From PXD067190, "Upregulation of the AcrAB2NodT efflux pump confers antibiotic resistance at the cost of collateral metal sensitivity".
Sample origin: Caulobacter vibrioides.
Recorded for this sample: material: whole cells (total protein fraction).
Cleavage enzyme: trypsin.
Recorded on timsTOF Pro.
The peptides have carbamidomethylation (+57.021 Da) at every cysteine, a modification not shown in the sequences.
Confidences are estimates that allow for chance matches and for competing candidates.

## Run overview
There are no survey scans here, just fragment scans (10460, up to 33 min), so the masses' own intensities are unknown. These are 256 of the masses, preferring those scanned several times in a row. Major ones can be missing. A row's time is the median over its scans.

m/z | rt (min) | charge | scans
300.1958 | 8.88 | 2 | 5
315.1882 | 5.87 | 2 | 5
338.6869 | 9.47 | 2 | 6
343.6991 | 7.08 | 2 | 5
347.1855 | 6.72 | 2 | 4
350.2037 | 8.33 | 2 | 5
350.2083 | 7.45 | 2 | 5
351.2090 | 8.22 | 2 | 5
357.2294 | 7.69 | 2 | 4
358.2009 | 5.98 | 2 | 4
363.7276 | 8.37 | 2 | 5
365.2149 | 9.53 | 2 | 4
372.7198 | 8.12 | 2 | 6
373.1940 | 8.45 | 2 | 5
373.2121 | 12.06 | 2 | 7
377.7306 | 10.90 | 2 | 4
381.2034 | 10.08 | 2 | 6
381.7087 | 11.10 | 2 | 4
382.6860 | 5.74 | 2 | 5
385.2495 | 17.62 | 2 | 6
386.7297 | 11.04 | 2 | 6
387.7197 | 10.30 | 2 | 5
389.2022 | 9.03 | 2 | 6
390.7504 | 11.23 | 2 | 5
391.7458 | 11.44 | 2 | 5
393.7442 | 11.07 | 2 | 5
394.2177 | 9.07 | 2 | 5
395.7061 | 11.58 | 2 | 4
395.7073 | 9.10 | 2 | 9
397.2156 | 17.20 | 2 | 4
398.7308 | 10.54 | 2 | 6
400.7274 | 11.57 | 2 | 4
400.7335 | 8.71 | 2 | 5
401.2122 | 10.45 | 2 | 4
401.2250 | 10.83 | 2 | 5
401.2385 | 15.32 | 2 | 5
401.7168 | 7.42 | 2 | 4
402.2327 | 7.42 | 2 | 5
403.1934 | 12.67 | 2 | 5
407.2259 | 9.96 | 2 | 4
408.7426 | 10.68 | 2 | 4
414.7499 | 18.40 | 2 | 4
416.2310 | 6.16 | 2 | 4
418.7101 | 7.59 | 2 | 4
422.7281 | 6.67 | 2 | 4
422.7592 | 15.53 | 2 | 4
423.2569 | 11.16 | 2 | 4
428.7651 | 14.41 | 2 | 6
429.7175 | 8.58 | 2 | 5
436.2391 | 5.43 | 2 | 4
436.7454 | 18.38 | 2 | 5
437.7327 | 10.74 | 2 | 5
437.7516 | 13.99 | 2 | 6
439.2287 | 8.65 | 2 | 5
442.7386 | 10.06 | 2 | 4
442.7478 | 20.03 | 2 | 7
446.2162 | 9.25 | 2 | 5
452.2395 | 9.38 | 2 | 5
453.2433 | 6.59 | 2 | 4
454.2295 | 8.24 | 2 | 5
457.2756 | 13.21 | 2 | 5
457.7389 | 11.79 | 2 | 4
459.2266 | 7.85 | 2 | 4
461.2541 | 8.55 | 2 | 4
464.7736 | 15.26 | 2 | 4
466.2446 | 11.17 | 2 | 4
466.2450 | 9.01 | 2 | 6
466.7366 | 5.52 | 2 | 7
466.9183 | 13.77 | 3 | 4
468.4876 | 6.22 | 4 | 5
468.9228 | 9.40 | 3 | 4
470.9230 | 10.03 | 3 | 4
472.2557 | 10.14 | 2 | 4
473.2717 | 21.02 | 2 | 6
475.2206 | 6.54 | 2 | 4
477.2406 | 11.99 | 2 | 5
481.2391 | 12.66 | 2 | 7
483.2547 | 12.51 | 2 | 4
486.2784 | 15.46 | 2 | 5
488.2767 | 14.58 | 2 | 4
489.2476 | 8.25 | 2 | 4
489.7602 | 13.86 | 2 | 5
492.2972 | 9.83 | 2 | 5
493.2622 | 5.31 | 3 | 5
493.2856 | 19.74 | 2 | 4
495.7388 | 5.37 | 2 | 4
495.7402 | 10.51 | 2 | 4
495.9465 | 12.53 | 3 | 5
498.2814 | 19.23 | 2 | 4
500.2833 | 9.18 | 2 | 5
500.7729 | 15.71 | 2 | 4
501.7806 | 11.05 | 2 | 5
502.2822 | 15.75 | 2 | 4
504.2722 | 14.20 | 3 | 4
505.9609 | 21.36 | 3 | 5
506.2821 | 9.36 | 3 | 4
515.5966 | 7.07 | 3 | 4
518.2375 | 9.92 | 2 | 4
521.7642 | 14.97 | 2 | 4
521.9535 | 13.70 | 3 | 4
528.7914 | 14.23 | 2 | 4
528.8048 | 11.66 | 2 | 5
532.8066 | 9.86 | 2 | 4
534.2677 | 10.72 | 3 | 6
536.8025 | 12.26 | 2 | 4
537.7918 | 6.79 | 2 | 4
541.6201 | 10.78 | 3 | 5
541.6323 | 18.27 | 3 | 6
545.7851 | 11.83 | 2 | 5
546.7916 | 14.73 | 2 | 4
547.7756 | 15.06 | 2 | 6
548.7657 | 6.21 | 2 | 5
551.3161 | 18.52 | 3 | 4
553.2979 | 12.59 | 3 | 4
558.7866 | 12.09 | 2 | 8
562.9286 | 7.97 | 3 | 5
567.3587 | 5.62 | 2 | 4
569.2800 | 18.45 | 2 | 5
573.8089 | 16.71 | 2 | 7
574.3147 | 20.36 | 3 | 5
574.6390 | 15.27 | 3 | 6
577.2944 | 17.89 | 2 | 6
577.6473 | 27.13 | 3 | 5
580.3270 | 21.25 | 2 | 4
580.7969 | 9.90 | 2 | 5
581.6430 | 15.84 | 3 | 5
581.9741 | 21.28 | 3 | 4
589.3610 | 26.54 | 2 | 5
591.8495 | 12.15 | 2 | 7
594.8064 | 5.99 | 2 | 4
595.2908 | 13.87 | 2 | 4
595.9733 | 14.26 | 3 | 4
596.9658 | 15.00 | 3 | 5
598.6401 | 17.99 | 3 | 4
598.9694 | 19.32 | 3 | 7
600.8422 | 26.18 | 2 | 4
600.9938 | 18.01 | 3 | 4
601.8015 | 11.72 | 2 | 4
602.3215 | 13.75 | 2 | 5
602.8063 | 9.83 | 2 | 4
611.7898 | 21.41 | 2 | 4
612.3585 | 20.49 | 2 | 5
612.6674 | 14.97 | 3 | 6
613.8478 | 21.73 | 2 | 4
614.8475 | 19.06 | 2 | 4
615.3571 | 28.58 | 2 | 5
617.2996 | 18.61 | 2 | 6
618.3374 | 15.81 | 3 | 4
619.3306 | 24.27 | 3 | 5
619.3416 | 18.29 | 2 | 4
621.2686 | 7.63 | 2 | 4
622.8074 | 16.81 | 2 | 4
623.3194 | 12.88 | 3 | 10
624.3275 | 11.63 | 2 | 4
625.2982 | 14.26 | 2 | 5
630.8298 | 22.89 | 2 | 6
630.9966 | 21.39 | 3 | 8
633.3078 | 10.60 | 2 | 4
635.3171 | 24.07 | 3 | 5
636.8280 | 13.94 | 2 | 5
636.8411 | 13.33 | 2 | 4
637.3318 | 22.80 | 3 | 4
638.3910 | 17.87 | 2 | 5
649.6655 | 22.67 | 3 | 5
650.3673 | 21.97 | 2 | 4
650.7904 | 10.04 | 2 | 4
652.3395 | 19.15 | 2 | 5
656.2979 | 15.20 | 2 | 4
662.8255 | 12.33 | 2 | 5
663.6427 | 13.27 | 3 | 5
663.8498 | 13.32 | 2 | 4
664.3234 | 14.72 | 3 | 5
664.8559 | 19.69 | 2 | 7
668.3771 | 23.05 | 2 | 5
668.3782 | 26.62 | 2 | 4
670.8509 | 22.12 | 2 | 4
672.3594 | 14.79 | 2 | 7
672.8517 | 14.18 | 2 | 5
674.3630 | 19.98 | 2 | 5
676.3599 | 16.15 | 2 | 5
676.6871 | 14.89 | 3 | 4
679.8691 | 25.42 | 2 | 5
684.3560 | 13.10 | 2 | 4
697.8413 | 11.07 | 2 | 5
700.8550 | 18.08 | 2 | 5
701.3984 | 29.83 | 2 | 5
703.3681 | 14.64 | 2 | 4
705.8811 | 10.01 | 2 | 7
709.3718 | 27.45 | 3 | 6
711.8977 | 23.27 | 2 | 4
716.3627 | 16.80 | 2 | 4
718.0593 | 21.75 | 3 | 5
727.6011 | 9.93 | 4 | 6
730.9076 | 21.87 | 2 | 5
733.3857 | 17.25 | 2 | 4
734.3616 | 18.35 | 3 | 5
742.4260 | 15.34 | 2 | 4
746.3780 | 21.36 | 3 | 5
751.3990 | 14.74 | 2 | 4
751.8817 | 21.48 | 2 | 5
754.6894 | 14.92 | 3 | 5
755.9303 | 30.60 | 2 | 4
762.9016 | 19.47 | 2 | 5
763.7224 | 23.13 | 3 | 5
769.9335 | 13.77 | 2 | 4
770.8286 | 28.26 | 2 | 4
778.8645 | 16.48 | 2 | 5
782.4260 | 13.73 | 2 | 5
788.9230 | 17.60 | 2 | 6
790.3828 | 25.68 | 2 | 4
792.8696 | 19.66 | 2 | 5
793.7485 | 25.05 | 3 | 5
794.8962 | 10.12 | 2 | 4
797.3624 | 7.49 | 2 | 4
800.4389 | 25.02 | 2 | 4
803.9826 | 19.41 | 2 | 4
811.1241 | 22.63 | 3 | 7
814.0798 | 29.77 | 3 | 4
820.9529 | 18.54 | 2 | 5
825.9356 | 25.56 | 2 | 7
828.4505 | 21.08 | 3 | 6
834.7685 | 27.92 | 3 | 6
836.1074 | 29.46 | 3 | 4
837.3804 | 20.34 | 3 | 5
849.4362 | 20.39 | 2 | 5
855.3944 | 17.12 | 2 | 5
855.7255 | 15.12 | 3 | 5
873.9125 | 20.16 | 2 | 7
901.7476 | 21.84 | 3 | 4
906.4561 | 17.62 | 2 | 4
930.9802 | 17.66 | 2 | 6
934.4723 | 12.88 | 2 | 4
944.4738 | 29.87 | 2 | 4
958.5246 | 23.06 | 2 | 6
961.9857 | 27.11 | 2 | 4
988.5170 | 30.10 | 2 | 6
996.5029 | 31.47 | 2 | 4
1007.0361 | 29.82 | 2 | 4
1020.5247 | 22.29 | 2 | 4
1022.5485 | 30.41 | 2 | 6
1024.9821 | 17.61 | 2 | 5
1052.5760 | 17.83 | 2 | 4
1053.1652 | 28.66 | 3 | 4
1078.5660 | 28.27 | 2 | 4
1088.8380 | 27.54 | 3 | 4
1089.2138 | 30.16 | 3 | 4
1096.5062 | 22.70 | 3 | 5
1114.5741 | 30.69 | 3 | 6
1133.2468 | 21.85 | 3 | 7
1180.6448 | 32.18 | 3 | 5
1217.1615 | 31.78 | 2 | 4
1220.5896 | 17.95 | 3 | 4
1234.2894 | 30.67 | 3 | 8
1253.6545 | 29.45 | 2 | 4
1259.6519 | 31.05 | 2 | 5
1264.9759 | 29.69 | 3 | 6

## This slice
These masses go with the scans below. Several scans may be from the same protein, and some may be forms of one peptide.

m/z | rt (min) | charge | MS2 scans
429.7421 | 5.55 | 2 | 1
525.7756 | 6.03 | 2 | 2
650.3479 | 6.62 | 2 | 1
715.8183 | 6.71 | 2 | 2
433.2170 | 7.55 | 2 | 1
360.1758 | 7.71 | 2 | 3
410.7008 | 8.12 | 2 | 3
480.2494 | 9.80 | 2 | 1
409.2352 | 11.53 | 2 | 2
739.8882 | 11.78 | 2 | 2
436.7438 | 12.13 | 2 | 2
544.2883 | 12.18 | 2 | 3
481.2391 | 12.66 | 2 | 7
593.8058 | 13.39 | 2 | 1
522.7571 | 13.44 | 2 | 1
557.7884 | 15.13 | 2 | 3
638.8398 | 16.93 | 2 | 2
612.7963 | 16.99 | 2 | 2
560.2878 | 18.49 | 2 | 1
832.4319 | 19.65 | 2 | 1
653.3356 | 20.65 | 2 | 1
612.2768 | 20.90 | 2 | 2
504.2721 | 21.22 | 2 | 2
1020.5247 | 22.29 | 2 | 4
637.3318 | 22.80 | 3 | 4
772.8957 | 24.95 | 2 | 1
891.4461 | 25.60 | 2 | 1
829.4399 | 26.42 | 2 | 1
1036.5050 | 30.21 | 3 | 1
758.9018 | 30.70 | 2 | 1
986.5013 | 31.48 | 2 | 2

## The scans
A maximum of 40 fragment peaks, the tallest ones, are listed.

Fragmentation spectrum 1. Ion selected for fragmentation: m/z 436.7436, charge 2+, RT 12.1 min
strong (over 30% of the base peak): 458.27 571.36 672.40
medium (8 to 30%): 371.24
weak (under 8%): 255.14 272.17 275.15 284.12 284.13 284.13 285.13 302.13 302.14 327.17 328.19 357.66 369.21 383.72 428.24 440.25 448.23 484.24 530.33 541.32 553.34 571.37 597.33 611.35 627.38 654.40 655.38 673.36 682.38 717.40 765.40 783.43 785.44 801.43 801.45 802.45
Annotation: {"272.17": "y2 +PR", "371.24": "y3 +V", "458.27": "y4 +S", "571.36": "y5 +I", "672.40": "y6 +T", "801.45": "y7 +E", "302.13": "b3 +AET", "255.14": "y2-NH3", "553.34": "y5-H2O", "655.38": "y6-NH3", "328.19": "y6-NH3^2+", "783.43": "y7-H2O", "284.13": "b3-H2O", "484.24": "b5-H2O"}
Hits:
* AETISVPR (prob. 99%)

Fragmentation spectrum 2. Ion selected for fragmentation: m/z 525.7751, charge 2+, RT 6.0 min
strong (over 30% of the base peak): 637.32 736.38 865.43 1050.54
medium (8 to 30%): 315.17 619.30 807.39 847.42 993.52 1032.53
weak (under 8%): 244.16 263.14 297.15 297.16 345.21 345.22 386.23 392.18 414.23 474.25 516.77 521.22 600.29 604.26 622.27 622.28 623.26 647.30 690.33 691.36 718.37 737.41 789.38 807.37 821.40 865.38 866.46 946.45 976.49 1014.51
Annotation: {"244.16": "y2 +PK", "474.25": "y4 +ET", "637.32": "y5 +Y", "736.38": "y6 +V", "865.43": "y7 +E", "993.52": "y8 +K", "315.17": "b3 +GKE", "414.23": "b4 +V", "807.39": "b7 +YET", "619.30": "y5-H2O", "718.37": "y6-H2O", "847.42": "y7-H2O", "976.49": "y8-NH3", "297.16": "b3-H2O", "789.38": "b7-H2O", "516.77": "precursor-H2O^2+", "1050.54": "precursor", "263.14": "internal VY", "392.18": "internal EVY", "521.22": "internal EVYE"}
Hits:
* GKEVYETPK (prob. 99%)

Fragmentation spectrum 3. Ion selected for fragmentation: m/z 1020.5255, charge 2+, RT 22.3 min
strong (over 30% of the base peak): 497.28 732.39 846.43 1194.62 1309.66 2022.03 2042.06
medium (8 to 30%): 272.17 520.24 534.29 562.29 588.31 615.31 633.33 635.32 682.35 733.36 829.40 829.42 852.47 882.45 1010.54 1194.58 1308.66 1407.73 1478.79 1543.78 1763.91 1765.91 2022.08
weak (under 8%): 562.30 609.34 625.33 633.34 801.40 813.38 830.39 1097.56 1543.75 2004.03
Annotation: {"272.17": "y2 +PR", "497.28": "y5 +PGA", "625.33": "y6 +Q", "682.35": "y7 +G", "852.47": "y9 +GL", "1010.54": "y11 +GT", "1097.56": "y12 +S", "1194.62": "y13 +P", "1308.66": "y14 +N", "1407.73": "y15 +V", "1478.79": "y16 +A", "1763.91": "y19 +GDL", "882.45": "y19^2+", "562.29": "b5", "633.33": "b6 +A", "732.39": "b7 +V", "846.43": "b8 +N", "1543.78": "b16", "615.31": "b6-H2O", "829.40": "b8-NH3", "534.29": "a5", "1309.66": "y14 M+1"}
Hits:
* YLGDLAVNPSGTGLGQPGAPR (prob. 99%)

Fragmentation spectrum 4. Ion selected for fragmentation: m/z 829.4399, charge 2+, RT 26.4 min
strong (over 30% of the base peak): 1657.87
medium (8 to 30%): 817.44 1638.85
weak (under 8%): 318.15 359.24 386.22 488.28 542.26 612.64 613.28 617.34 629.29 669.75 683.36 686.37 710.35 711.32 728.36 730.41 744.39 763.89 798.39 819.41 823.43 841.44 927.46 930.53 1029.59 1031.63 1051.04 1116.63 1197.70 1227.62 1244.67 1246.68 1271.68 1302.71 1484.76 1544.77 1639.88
Annotation: {"359.24": "y3 +ALR", "488.28": "y4 +E", "617.34": "y5 +E", "730.41": "y6 +L", "817.44": "y7 +S", "930.53": "y8 +L", "1029.59": "y9 +V", "1116.63": "y10 +S", "1244.67": "y11 +Q", "744.39": "y14^2+ +GEG", "1544.77": "y15 +G", "542.26": "b6", "629.29": "b7 +S", "728.36": "b8 +V", "841.44": "b9 +L", "763.89": "y15-H2O^2+", "710.35": "b8-H2O", "711.32": "b8-NH3", "823.43": "b9-H2O", "1657.87": "precursor"}
Hits:
* LGGEGQSVLSLEEALR (prob. 99%)

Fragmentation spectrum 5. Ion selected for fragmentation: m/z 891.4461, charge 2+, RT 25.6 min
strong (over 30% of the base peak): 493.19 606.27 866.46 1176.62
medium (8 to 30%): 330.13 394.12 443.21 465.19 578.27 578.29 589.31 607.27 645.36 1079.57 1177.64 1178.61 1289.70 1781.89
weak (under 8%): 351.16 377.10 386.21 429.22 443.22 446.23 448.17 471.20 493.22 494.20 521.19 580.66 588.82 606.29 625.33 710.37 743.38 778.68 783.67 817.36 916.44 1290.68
Annotation: {"710.37": "y6", "866.46": "y8 +GV", "1079.57": "y10 +NV", "1176.62": "y11 +P", "588.82": "y11^2+", "1289.70": "y12 +L", "645.36": "y12^2+", "394.12": "b3 +YDD", "493.19": "b4 +V", "606.27": "b5 +L", "817.36": "b7 +PN", "916.44": "b8 +V", "465.19": "a4", "1781.89": "precursor", "330.13": "internal DDV", "493.22": "internal SYEL"}
Hits:
* YDDVLPNVGVSYELAK (prob. 90%)

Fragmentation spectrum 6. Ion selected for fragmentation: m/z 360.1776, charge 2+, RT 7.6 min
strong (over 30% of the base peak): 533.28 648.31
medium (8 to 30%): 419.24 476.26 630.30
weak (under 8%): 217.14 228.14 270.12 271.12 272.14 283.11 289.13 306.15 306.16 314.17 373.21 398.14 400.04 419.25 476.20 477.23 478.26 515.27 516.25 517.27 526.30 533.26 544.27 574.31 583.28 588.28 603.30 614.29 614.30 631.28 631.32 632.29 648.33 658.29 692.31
Annotation: {"306.16": "y2 +MR", "476.26": "y4 +GI", "533.28": "y5 +G", "648.31": "y6 +D", "289.13": "y2-NH3", "630.30": "y6-H2O", "631.28": "y6-NH3", "283.11": "b4-H2O"}
Hits:
* ADGGIMR (prob. 99%)

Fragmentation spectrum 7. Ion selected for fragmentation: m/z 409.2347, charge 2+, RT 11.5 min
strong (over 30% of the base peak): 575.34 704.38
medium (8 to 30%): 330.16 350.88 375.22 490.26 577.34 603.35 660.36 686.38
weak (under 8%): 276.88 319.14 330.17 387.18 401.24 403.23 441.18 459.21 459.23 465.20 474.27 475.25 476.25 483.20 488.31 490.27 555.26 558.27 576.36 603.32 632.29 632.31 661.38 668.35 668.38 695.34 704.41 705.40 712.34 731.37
Annotation: {"375.22": "y3 +DLK", "490.26": "y4 +D", "603.32": "y5 +L", "704.38": "y6 +T", "558.27": "b5", "686.38": "y6-H2O", "330.16": "internal TLD"}
Hits:
* LTLDDLK (prob. 95%)

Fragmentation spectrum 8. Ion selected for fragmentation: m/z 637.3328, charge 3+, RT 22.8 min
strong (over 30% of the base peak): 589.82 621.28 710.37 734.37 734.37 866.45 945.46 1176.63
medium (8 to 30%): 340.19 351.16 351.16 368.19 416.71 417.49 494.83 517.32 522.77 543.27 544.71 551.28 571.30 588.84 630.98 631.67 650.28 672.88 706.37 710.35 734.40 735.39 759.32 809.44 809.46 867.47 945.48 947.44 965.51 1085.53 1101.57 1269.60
Compared with scan 5, this peptide measures about 128.10 Da heavier. The peaks in common include that scan's y6, y8 and y11. Moved by the same mass: that scan's b4 to 621.28 (b5 here), b5 to 734.37 (b6 here), b7 to 945.46 (b8 here).
Annotation: {"710.37": "y6", "809.44": "y7 +V", "866.45": "y8 +G", "1176.63": "y11 +PNV", "621.28": "b5", "734.37": "b6 +L", "945.46": "b8 +PN", "522.77": "b9^2+ +V", "1101.57": "b10 +G", "551.28": "b10^2+", "706.37": "a6"}
Hits:
* KYDDVLPNVGVSYELAK (prob. 90%)

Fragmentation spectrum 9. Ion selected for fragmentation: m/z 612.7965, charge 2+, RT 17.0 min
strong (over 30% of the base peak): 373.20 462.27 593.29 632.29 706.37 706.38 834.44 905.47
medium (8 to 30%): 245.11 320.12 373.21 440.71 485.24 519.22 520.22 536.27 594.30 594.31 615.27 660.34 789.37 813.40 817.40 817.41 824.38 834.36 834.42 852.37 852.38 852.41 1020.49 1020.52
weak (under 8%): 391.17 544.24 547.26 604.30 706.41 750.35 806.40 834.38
Annotation: {"245.11": "y2 +PE", "373.20": "y3 +K", "536.27": "y4 +Y", "593.29": "y5 +G", "706.38": "y6 +L", "834.44": "y7 +Q", "905.47": "y8 +A", "1020.49": "y9 +D", "320.12": "b3 +GFD", "391.17": "b4 +A", "519.22": "b5 +Q", "632.29": "b6 +L", "852.38": "b8 +GY", "817.41": "y7-NH3", "615.27": "b6-NH3", "834.38": "b8-H2O", "462.27": "internal LGYK"}
Hits:
* GFDAQLGYKPE (prob. 99%)

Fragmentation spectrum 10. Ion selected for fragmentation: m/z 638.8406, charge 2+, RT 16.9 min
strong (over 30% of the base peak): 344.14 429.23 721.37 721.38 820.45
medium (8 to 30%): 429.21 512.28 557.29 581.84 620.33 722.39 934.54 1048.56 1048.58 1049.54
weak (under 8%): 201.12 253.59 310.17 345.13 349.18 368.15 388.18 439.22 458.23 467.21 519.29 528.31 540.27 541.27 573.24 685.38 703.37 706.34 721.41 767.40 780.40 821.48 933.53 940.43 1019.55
Annotation: {"349.18": "y3 +SSR", "519.29": "y5 +GL", "620.33": "y6 +T", "721.38": "y7 +T", "820.45": "y8 +V", "933.53": "y9 +I", "1048.56": "y10 +D", "344.14": "b3 +VED", "703.37": "y7-H2O", "439.22": "b4-H2O", "201.12": "a2", "429.23": "internal DIVT"}
Hits:
* VEDIVTTGLSSR (prob. 99%)

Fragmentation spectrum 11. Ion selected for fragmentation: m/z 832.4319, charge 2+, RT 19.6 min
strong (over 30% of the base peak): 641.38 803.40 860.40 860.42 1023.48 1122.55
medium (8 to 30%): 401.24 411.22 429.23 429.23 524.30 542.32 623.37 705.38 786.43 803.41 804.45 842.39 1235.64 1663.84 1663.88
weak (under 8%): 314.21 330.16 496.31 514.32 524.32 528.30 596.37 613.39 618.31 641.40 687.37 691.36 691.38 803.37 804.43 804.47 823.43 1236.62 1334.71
Annotation: {"803.40": "y7", "860.42": "y8 +G", "1023.48": "y9 +Y", "1122.55": "y10 +V", "1235.64": "y11 +L", "1334.71": "y12 +V", "429.23": "b4", "542.32": "b5 +L", "641.38": "b6 +V", "804.45": "b7 +Y", "411.22": "b4-H2O", "524.30": "b5-H2O", "623.37": "b6-H2O", "786.43": "b7-H2O", "401.24": "a4", "514.32": "a5", "613.39": "a6", "823.43": "precursor-H2O^2+", "314.21": "internal TVL"}
Hits:
* LDTVLVYGPNTTNTR (prob. 90%)

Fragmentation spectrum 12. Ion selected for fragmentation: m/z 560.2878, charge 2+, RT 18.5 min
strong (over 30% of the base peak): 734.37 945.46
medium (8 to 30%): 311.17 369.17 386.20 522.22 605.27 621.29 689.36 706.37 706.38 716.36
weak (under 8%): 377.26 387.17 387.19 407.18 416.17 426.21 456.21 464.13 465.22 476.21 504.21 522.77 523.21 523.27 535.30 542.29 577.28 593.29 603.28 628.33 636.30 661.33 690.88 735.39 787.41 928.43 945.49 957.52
Against scan 8, the neutral mass is about 790.42 Da lighter. Recurring here: that scan's b5, b6, b8 and b9^2+.
Annotation: {"386.20": "y4", "522.22": "b4", "621.29": "b5 +V", "734.37": "b6 +L", "945.46": "b8 +PN", "522.77": "b9^2+ +V", "369.17": "y4-NH3", "504.21": "b4-H2O", "603.28": "b5-H2O", "716.36": "b6-H2O", "928.43": "b8-NH3", "593.29": "a5", "706.38": "a6", "311.17": "internal PNV", "523.27": "b9^2+ M+1"}
Hits:
* KYDDVLPNVG (prob. 99%)

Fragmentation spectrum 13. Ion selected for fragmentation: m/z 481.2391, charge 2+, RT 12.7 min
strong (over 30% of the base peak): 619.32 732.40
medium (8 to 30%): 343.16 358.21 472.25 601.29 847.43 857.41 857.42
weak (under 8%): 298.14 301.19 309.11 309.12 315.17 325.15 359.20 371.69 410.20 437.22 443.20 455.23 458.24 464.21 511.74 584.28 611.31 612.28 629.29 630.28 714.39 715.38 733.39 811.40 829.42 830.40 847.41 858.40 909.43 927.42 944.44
Annotation: {"301.19": "y3 +PGK", "358.21": "y4 +G", "472.25": "y5 +N", "619.32": "y6 +F", "732.40": "y7 +I", "847.43": "y8 +D", "343.16": "b3 +NDI", "455.23": "y5-NH3", "715.38": "y7-NH3", "829.42": "y8-H2O", "830.40": "y8-NH3", "325.15": "b3-H2O", "315.17": "a3"}
Hits:
* NDIFNGPGK (prob. 99%)

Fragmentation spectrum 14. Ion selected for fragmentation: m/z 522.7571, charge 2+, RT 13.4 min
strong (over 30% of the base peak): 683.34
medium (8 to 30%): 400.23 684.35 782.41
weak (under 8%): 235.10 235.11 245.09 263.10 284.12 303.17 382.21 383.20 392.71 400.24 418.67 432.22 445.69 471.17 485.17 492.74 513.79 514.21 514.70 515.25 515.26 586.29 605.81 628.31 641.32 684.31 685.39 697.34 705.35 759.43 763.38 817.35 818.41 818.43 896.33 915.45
Annotation: {"303.17": "y2 +QR", "400.23": "y3 +P", "515.26": "y4 +D", "586.29": "y5 +A", "683.34": "y6 +P", "782.41": "y7 +V", "383.20": "y3-NH3", "245.09": "b2-H2O"}
Hits:
* DFVPADPQR (prob. 99%)

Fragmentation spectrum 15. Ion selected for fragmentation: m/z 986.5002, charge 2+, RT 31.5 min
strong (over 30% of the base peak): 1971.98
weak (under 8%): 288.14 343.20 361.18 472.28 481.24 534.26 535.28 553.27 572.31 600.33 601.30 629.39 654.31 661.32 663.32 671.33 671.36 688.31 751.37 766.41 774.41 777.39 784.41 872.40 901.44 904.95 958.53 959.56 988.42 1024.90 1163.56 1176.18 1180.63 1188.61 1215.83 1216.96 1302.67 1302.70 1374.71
Annotation: {"361.18": "y3 +GER", "661.32": "y6 +QAT", "774.41": "y7 +L", "958.53": "y9 +AI", "1188.61": "y11 +DD", "751.37": "y14^2+ +EAL", "671.33": "b7", "784.41": "b8 +L", "654.31": "b7-NH3", "766.41": "b8-H2O", "1971.98": "precursor"}
Hits:
* TQGALEALDDAILQATGER (prob. 90%)

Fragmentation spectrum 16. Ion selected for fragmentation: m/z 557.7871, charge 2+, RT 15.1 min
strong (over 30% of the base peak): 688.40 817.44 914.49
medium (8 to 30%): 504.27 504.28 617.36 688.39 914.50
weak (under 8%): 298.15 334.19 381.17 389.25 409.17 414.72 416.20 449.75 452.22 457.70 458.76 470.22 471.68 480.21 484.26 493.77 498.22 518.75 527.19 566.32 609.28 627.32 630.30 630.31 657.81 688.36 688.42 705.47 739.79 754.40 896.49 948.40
Annotation: {"389.25": "y3 +TIR", "504.28": "y4 +D", "617.36": "y5 +L", "688.40": "y6 +A", "817.44": "y7 +E", "914.50": "y8 +P", "498.22": "b5", "896.49": "y8-H2O", "484.26": "y9-H2O^2+", "409.17": "b4-H2O"}
Hits:
* EAPEALDTIR (prob. 99%)

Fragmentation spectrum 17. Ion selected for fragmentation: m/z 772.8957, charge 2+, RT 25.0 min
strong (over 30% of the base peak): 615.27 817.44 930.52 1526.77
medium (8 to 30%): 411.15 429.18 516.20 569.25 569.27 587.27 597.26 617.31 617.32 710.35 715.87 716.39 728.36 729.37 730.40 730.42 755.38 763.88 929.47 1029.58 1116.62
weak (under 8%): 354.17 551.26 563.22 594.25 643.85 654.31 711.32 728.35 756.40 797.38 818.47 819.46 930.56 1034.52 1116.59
Relative to scan 4, this peptide measures about 113.09 Da lighter. Shared peaks include scan 4's y5, y6, y7, y8, y9 and y10. Shifted by that mass: that scan's b6 to 429.18 (b5 here), b7 to 516.20 (b6 here), b8 to 615.27 (b7 here), b9 to 728.36 (b8 here).
Annotation: {"617.32": "y5", "730.42": "y6 +L", "817.44": "y7 +S", "930.52": "y8 +L", "1029.58": "y9 +V", "1116.62": "y10 +S", "715.87": "y13^2+ +EGQ", "429.18": "b5", "516.20": "b6 +S", "615.27": "b7 +V", "728.36": "b8 +L", "597.26": "b7-H2O", "710.35": "b8-H2O", "711.32": "b8-NH3", "797.38": "b9-H2O", "587.27": "a7", "763.88": "precursor-H2O^2+"}
Hits:
* GGEGQSVLSLEEALR (prob. 99%)

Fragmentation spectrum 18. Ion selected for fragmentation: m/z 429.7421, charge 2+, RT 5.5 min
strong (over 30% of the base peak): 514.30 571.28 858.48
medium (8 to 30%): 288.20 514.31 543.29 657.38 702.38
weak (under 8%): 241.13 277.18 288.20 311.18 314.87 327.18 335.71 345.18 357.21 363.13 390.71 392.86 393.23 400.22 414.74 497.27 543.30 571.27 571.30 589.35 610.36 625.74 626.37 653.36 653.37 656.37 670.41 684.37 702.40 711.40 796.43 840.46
Annotation: {"288.20": "y2 +LR", "514.30": "y4 +PE", "670.41": "y5 +R", "345.18": "b3 +STR", "571.28": "b5 +PE", "684.37": "b6 +L", "400.22": "y3-NH3", "497.27": "y4-NH3", "653.37": "y5-NH3", "327.18": "b3-H2O", "543.29": "a5", "656.37": "a6", "858.48": "precursor"}
Hits:
* STRPELR (prob. 95%)

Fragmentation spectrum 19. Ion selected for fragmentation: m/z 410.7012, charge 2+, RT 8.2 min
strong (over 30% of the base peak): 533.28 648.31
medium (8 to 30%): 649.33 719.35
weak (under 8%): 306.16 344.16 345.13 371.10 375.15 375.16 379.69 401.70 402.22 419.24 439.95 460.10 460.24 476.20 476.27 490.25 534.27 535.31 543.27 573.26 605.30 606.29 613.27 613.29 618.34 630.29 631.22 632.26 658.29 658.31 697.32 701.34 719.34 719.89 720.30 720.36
Against scan 6, this peptide measures about 101.05 Da heavier. Recurring here: that scan's y2, y4, y5 and y6.
Annotation: {"306.16": "y2 +MR", "419.24": "y3 +I", "476.27": "y4 +G", "533.28": "y5 +G", "648.31": "y6 +D", "719.35": "y7 +A", "345.13": "b4", "402.22": "y3-NH3", "701.34": "y7-H2O", "401.70": "precursor-H2O^2+"}
Hits:
* TADGGIMR (prob. 99%)

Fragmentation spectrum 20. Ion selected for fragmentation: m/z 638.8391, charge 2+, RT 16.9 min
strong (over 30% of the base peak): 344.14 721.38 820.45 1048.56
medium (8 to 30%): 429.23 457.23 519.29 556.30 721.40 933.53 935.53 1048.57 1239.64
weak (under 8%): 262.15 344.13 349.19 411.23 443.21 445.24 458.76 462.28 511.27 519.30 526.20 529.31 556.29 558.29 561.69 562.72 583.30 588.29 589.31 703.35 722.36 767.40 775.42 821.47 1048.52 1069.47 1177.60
Same precursor as scan 10 and at about the same time. The peaks in common include scan 10's b3, y3, y5, y7, y8, y9 and y10.
Annotation: {"262.15": "y2 +SR", "349.19": "y3 +S", "519.29": "y5 +GL", "721.38": "y7 +TT", "820.45": "y8 +V", "933.53": "y9 +I", "1048.57": "y10 +D", "1177.60": "y11 +E", "589.31": "y11^2+", "344.14": "b3 +VED", "457.23": "b4 +I", "556.30": "b5 +V", "445.24": "y4-NH3", "458.76": "y9-NH3^2+"}
Hits:
* VEDIVTTGLSSR (prob. 99%)

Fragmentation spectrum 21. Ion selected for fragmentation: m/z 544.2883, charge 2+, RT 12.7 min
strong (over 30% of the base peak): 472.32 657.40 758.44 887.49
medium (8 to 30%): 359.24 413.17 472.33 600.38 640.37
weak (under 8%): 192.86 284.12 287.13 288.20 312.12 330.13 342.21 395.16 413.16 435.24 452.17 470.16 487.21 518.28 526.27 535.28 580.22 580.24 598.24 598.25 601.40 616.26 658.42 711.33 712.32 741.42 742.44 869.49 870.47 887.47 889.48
Annotation: {"288.20": "y2 +LR", "359.24": "y3 +A", "472.32": "y4 +L", "600.38": "y5 +Q", "657.40": "y6 +G", "758.44": "y7 +T", "887.49": "y8 +E", "330.13": "b3 +EAE", "616.26": "b6 +TGQ", "342.21": "y3-NH3", "640.37": "y6-NH3", "741.42": "y7-NH3", "869.49": "y8-H2O", "870.47": "y8-NH3", "435.24": "y8-H2O^2+", "312.12": "b3-H2O", "413.17": "b4-H2O", "598.25": "b6-H2O", "711.33": "b7-H2O", "712.32": "b7-NH3", "535.28": "precursor-H2O^2+", "287.13": "internal TGQ"}
Hits:
* EAETGQLALR (prob. 99%)

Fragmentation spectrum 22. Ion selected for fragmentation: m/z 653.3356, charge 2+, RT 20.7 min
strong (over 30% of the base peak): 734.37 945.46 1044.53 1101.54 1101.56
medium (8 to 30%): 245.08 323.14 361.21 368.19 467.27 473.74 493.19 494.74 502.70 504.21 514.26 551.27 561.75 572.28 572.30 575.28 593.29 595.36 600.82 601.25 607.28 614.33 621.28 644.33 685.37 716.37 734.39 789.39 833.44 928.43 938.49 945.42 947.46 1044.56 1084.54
Against scan 12, the neutral mass is about 186.10 Da heavier. Recurring here: that scan's b5, b6 and b8. Moved by the same mass: that scan's y4 to 572.30 (y6 here).
Annotation: {"361.21": "y4", "572.30": "y6 +PN", "685.37": "y7 +L", "621.28": "b5", "734.37": "b6 +L", "945.46": "b8 +PN", "1044.53": "b9 +V", "1101.56": "b10 +G", "600.82": "b11^2+ +V", "504.21": "b4-H2O", "716.37": "b6-H2O", "928.43": "b8-NH3", "514.26": "b9-NH3^2+", "1084.54": "b10-NH3", "593.29": "a5", "644.33": "precursor-H2O^2+", "368.19": "internal PNVG", "493.19": "internal YDDV"}
Hits:
* KYDDVLPNVGVS (prob. 99%)

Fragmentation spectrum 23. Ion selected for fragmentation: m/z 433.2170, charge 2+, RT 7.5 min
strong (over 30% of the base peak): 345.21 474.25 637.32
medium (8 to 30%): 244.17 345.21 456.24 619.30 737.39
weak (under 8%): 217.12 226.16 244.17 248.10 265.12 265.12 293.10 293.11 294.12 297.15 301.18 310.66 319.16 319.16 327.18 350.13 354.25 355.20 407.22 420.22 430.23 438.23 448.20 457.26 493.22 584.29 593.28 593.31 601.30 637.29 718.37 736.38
Relative to scan 2, the neutral mass is about 185.12 Da lighter. Shared peaks include scan 2's y2, y4, y5 and y6.
Annotation: {"244.17": "y2 +PK", "345.21": "y3 +T", "474.25": "y4 +E", "637.32": "y5 +Y", "319.16": "y5^2+", "736.38": "y6 +V", "456.24": "y4-H2O", "619.30": "y5-H2O", "718.37": "y6-H2O", "265.12": "internal YE-CO", "293.11": "internal YE"}
Hits:
* EVYETPK (prob. 99%)

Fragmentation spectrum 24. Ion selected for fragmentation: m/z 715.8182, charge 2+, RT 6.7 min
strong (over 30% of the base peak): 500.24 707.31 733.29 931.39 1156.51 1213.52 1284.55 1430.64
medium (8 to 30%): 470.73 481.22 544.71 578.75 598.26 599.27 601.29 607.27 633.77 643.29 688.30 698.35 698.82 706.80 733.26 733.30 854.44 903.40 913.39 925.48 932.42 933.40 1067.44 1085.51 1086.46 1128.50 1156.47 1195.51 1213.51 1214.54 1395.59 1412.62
Annotation: {"500.24": "y6", "601.29": "y7 +T", "698.35": "y8 +P", "854.44": "y9 +R", "925.48": "y10 +A", "1085.51": "y11 +C", "733.30": "b6", "931.39": "b8 +PT", "1156.51": "b11 +PGA", "578.75": "b11^2+", "1213.52": "b12 +G", "607.27": "b12^2+", "1284.55": "b13 +A", "913.39": "b8-H2O", "1067.44": "b10-H2O", "1195.51": "b12-H2O", "598.26": "b12-H2O^2+", "633.77": "b13-H2O^2+", "903.40": "a8", "1128.50": "a11", "706.80": "precursor-H2O^2+", "707.31": "precursor-NH3^2+"}
Hits:
* EDTCARPTPGAGAQ (prob. 99%)

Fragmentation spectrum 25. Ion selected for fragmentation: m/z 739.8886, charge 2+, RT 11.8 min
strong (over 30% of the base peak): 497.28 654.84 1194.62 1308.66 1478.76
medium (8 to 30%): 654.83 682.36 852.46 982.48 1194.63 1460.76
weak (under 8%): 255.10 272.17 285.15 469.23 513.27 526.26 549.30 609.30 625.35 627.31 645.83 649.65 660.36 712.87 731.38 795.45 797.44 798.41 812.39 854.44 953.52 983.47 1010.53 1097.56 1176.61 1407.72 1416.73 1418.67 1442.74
Against scan 3, this peptide measures about 561.27 Da lighter. Shared peaks include scan 3's y6, y7, y9, y11, y12, y13, y14 and y15. Moved by the same mass: scan 3's b8 to 285.15 (b3 here).
Annotation: {"272.17": "y2 +PR", "497.28": "y5 +PGA", "625.35": "y6 +Q", "682.36": "y7 +G", "795.45": "y8 +L", "852.46": "y9 +G", "953.52": "y10 +T", "1010.53": "y11 +G", "1097.56": "y12 +S", "549.30": "y12^2+", "1194.62": "y13 +P", "1308.66": "y14 +N", "654.84": "y14^2+", "1407.72": "y15 +V", "285.15": "b3 +AVN", "469.23": "b5 +PS", "526.26": "b6 +G", "627.31": "b7 +T", "854.44": "b10 +GLG", "982.48": "b11 +Q", "1176.61": "y13-H2O", "645.83": "y14-H2O^2+", "609.30": "b7-H2O", "731.38": "precursor-NH3^2+", "1478.76": "precursor"}
Hits:
* AVNPSGTGLGQPGAPR (prob. 99%)

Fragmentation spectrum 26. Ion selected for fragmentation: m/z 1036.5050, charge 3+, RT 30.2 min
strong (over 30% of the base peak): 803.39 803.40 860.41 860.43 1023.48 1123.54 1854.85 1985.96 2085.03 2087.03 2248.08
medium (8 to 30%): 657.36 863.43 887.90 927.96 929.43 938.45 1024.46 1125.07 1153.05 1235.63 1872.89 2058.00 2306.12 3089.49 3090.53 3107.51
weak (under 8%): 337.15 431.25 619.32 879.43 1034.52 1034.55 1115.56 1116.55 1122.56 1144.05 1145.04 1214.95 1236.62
Against scan 11, the neutral mass is about 1443.64 Da heavier. Shared peaks include scan 11's y7, y8, y9, y10 and y11. Shifted by that mass: scan 11's b4 to 1872.89 (b20 here), b5 to 1985.96 (b21 here), b6 to 2085.03 (b22 here), b7 to 2248.08 (b23 here).
Annotation: {"803.40": "y7", "860.43": "y8 +G", "1023.48": "y9 +Y", "1122.56": "y10 +V", "1235.63": "y11 +L", "657.36": "b8", "1872.89": "b20", "1985.96": "b21 +L", "2085.03": "b22 +V", "2248.08": "b23 +Y", "1854.85": "b20-H2O", "3107.51": "precursor"}
Hits:
* GSALTGGLDLNGDGDTLDTVLVYGPNTTNTR (prob. 60%)
* something unlisted (prob. 40%)

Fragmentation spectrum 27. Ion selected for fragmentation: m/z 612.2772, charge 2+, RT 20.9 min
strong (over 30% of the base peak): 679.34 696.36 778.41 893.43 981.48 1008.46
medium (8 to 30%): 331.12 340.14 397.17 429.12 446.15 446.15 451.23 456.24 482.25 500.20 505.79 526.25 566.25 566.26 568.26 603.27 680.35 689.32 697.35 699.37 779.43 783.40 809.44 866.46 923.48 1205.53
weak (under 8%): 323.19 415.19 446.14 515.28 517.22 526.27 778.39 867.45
Annotation: {"451.23": "y3 +EFR", "566.26": "y4 +D", "679.34": "y5 +L", "778.41": "y6 +V", "893.43": "y7 +D", "1008.46": "y8 +D", "331.12": "b3 +TND", "446.15": "b4 +D", "429.12": "b4-NH3", "603.27": "precursor-H2O^2+"}
Hits:
* TNDDVLDEFR (prob. 99%)

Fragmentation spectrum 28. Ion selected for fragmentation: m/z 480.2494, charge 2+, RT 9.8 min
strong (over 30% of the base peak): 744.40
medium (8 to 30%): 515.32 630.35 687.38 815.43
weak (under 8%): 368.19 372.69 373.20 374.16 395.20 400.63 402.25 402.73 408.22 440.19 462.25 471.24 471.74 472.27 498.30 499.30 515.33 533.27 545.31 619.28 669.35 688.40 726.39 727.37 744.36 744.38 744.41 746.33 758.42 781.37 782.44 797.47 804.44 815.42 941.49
Annotation: {"402.25": "y3 +NIR", "515.33": "y4 +I", "630.35": "y5 +D", "687.38": "y6 +G", "744.40": "y7 +G", "815.43": "y8 +A", "408.22": "y8^2+", "498.30": "y4-NH3", "726.39": "y7-H2O", "727.37": "y7-NH3", "471.24": "precursor-H2O^2+", "471.74": "precursor-NH3^2+"}
Hits:
* GSAGGDINIR (prob. 99%)

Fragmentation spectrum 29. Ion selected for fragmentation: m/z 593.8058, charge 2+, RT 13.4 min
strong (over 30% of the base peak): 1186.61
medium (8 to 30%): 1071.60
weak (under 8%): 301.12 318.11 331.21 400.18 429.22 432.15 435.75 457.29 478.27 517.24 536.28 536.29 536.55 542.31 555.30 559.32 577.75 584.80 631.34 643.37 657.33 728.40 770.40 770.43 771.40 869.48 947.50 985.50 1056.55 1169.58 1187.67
Annotation: {"331.21": "y2 +RR", "559.32": "y4 +LD", "1071.60": "y9", "536.29": "y9^2+", "301.12": "b3 +DGQ", "400.18": "b4 +V", "429.22": "y3-NH3", "542.31": "y4-NH3", "657.33": "y5-NH3", "770.40": "y6-NH3", "869.48": "y7-NH3", "584.80": "precursor-H2O^2+", "1186.61": "precursor"}
Hits:
* DGQVLDLDRR (prob. 90%)

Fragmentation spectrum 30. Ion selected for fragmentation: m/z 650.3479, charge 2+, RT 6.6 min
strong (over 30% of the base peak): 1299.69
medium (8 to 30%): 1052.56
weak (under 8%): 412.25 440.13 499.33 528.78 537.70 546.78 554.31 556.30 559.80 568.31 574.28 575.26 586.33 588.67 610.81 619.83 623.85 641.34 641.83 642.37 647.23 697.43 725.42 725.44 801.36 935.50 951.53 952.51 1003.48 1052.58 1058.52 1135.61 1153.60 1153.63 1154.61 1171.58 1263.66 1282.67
Annotation: {"575.26": "y5", "801.36": "y7 +PE", "1058.52": "y9 +TR", "1171.58": "y10 +L", "499.33": "b4", "725.44": "b6 +PE", "951.53": "b8 +PE", "1052.58": "b9 +T", "1153.63": "b10 +T", "1153.60": "y10-H2O", "1135.61": "b10-H2O", "568.31": "b10-H2O^2+", "697.43": "a6", "641.34": "precursor-H2O^2+", "641.83": "precursor-NH3^2+", "1154.61": "y10-H2O M+1"}
Hits:
* KLTRPEPETTQ (prob. 99%)

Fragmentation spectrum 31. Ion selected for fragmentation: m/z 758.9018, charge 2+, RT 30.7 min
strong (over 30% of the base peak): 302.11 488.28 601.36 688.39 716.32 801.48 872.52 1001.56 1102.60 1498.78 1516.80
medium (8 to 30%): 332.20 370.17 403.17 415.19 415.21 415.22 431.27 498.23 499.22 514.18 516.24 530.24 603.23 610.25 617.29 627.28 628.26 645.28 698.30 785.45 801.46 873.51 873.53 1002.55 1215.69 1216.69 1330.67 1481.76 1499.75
Annotation: {"332.20": "y3 +NAK", "431.27": "y4 +V", "488.28": "y5 +G", "601.36": "y6 +L", "688.39": "y7 +S", "801.48": "y8 +L", "872.52": "y9 +A", "1001.56": "y10 +E", "1102.60": "y11 +T", "1215.69": "y12 +I", "302.11": "b2 +WD", "415.19": "b3 +I", "516.24": "b4 +T", "645.28": "b5 +E", "716.32": "b6 +A", "498.23": "b4-H2O", "627.28": "b5-H2O", "698.30": "b6-H2O", "617.29": "a5", "415.22": "internal ITEA", "1216.69": "y12 M+1"}
Hits:
* WDITEALSLGVNAK (prob. 99%)

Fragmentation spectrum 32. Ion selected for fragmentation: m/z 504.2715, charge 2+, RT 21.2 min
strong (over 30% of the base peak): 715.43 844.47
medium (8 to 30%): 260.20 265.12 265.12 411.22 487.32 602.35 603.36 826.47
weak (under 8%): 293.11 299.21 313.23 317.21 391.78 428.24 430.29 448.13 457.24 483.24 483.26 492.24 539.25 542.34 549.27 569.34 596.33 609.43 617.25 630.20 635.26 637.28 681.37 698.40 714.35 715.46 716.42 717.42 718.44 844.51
Annotation: {"260.20": "y2 +LK", "317.21": "y3 +G", "430.29": "y4 +L", "487.32": "y5 +G", "602.35": "y6 +D", "715.43": "y7 +L", "844.47": "y8 +E", "293.11": "b2 +YE", "698.40": "y7-NH3", "826.47": "y8-H2O", "265.12": "a2"}
Hits:
* YELDGLGLK (prob. 99%)

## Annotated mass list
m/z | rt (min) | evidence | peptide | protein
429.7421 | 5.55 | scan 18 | STRPELR | thrS
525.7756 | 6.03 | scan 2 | GKEVYETPK | TonB-dependent receptor (Q9ABL7)
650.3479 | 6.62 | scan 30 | KLTRPEPETTQ | TonB-dependent receptor (Q9ABL7)
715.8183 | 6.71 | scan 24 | EDTCARPTPGAGAQ | TonB-dependent receptor (Q9ABL7)
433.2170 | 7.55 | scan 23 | EVYETPK | TonB-dependent receptor (Q9ABL7)
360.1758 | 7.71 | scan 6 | ADGGIMR | TonB-dependent receptor (Q9ABL7)
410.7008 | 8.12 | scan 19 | TADGGIMR | TonB-dependent receptor (Q9ABL7)
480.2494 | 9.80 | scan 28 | GSAGGDINIR | TonB-dependent receptor (Q9ABL7)
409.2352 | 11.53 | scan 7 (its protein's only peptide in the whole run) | LTLDDLK | Putative DNA modification/repair radical SAM protein (A0A258D283) (rests on one peptide)
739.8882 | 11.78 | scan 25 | AVNPSGTGLGQPGAPR | TonB-dependent receptor (Q9ABL7)
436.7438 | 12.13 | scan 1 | AETISVPR | TonB-dependent receptor (Q9ABL7)
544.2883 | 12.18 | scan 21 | EAETGQLALR | thrS
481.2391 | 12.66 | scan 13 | NDIFNGPGK | TonB-dependent receptor (Q9ABL7)
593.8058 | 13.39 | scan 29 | DGQVLDLDRR | thrS
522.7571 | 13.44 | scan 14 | DFVPADPQR | cysS
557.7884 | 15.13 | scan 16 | EAPEALDTIR | thrS
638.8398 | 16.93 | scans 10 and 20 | VEDIVTTGLSSR | pyrE
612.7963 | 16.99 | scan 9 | GFDAQLGYKPE | TonB-dependent receptor (Q9ABL7)
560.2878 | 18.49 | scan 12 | KYDDVLPNVG | TonB-dependent receptor (Q9ABL7)
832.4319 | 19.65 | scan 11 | LDTVLVYGPNTTNTR | TonB-dependent receptor (Q9ABL7)
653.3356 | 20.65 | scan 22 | KYDDVLPNVGVS | TonB-dependent receptor (Q9ABL7)
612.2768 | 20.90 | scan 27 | TNDDVLDEFR | pyrE
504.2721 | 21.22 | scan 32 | YELDGLGLK | TonB-dependent receptor (Q9ABL7)
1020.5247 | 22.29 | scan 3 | YLGDLAVNPSGTGLGQPGAPR | TonB-dependent receptor (Q9ABL7)
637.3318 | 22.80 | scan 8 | KYDDVLPNVGVSYELAK | TonB-dependent receptor (Q9ABL7)
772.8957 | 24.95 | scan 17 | GGEGQSVLSLEEALR | thrS
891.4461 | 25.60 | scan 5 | YDDVLPNVGVSYELAK | TonB-dependent receptor (Q9ABL7)
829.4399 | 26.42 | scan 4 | LGGEGQSVLSLEEALR | thrS
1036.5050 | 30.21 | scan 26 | GSALTGGLDLNGDGDTLDTVLVYGPNTTNTR (uncertain) | TonB-dependent receptor (Q9ABL7), if the peptide is right
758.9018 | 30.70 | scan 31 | WDITEALSLGVNAK | TonB-dependent receptor (Q9ABL7)
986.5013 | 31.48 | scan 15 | TQGALEALDDAILQATGER | Oxidoreductase, short-chain dehydrogenase/reductase family (Q9A7R4)

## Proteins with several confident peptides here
- Scans 1, 2, 3, 5, 6, 8, 9, 11, 12, 13, 19, 22, 23, 24, 25, 28, 30, 31 and 32: 19 peptides of TonB-dependent receptor (CC_0210, Q9ABL7). These scans cover residues 135-144, 255-263, 316-329, 413-427, 487-494, 588-604, 613-620, 628-638, 689-699, 732-740, 749-762, 789-797 and 813-833 of its 843 residues. Scan 26 may belong here too.
- Scans 4, 16, 17, 18, 21 and 29: 6 peptides of Threonine--tRNA ligase (thrS, Q9AAX8). These scans cover residues 41-50, 68-77, 427-433, 606-615 and 617-632 of its 655 residues.
- Scans 10, 20 and 27: 2 peptides of Orotate phosphoribosyltransferase (pyrE, Q9A810). These scans cover residues 2-11 and 115-126 of its 194 residues.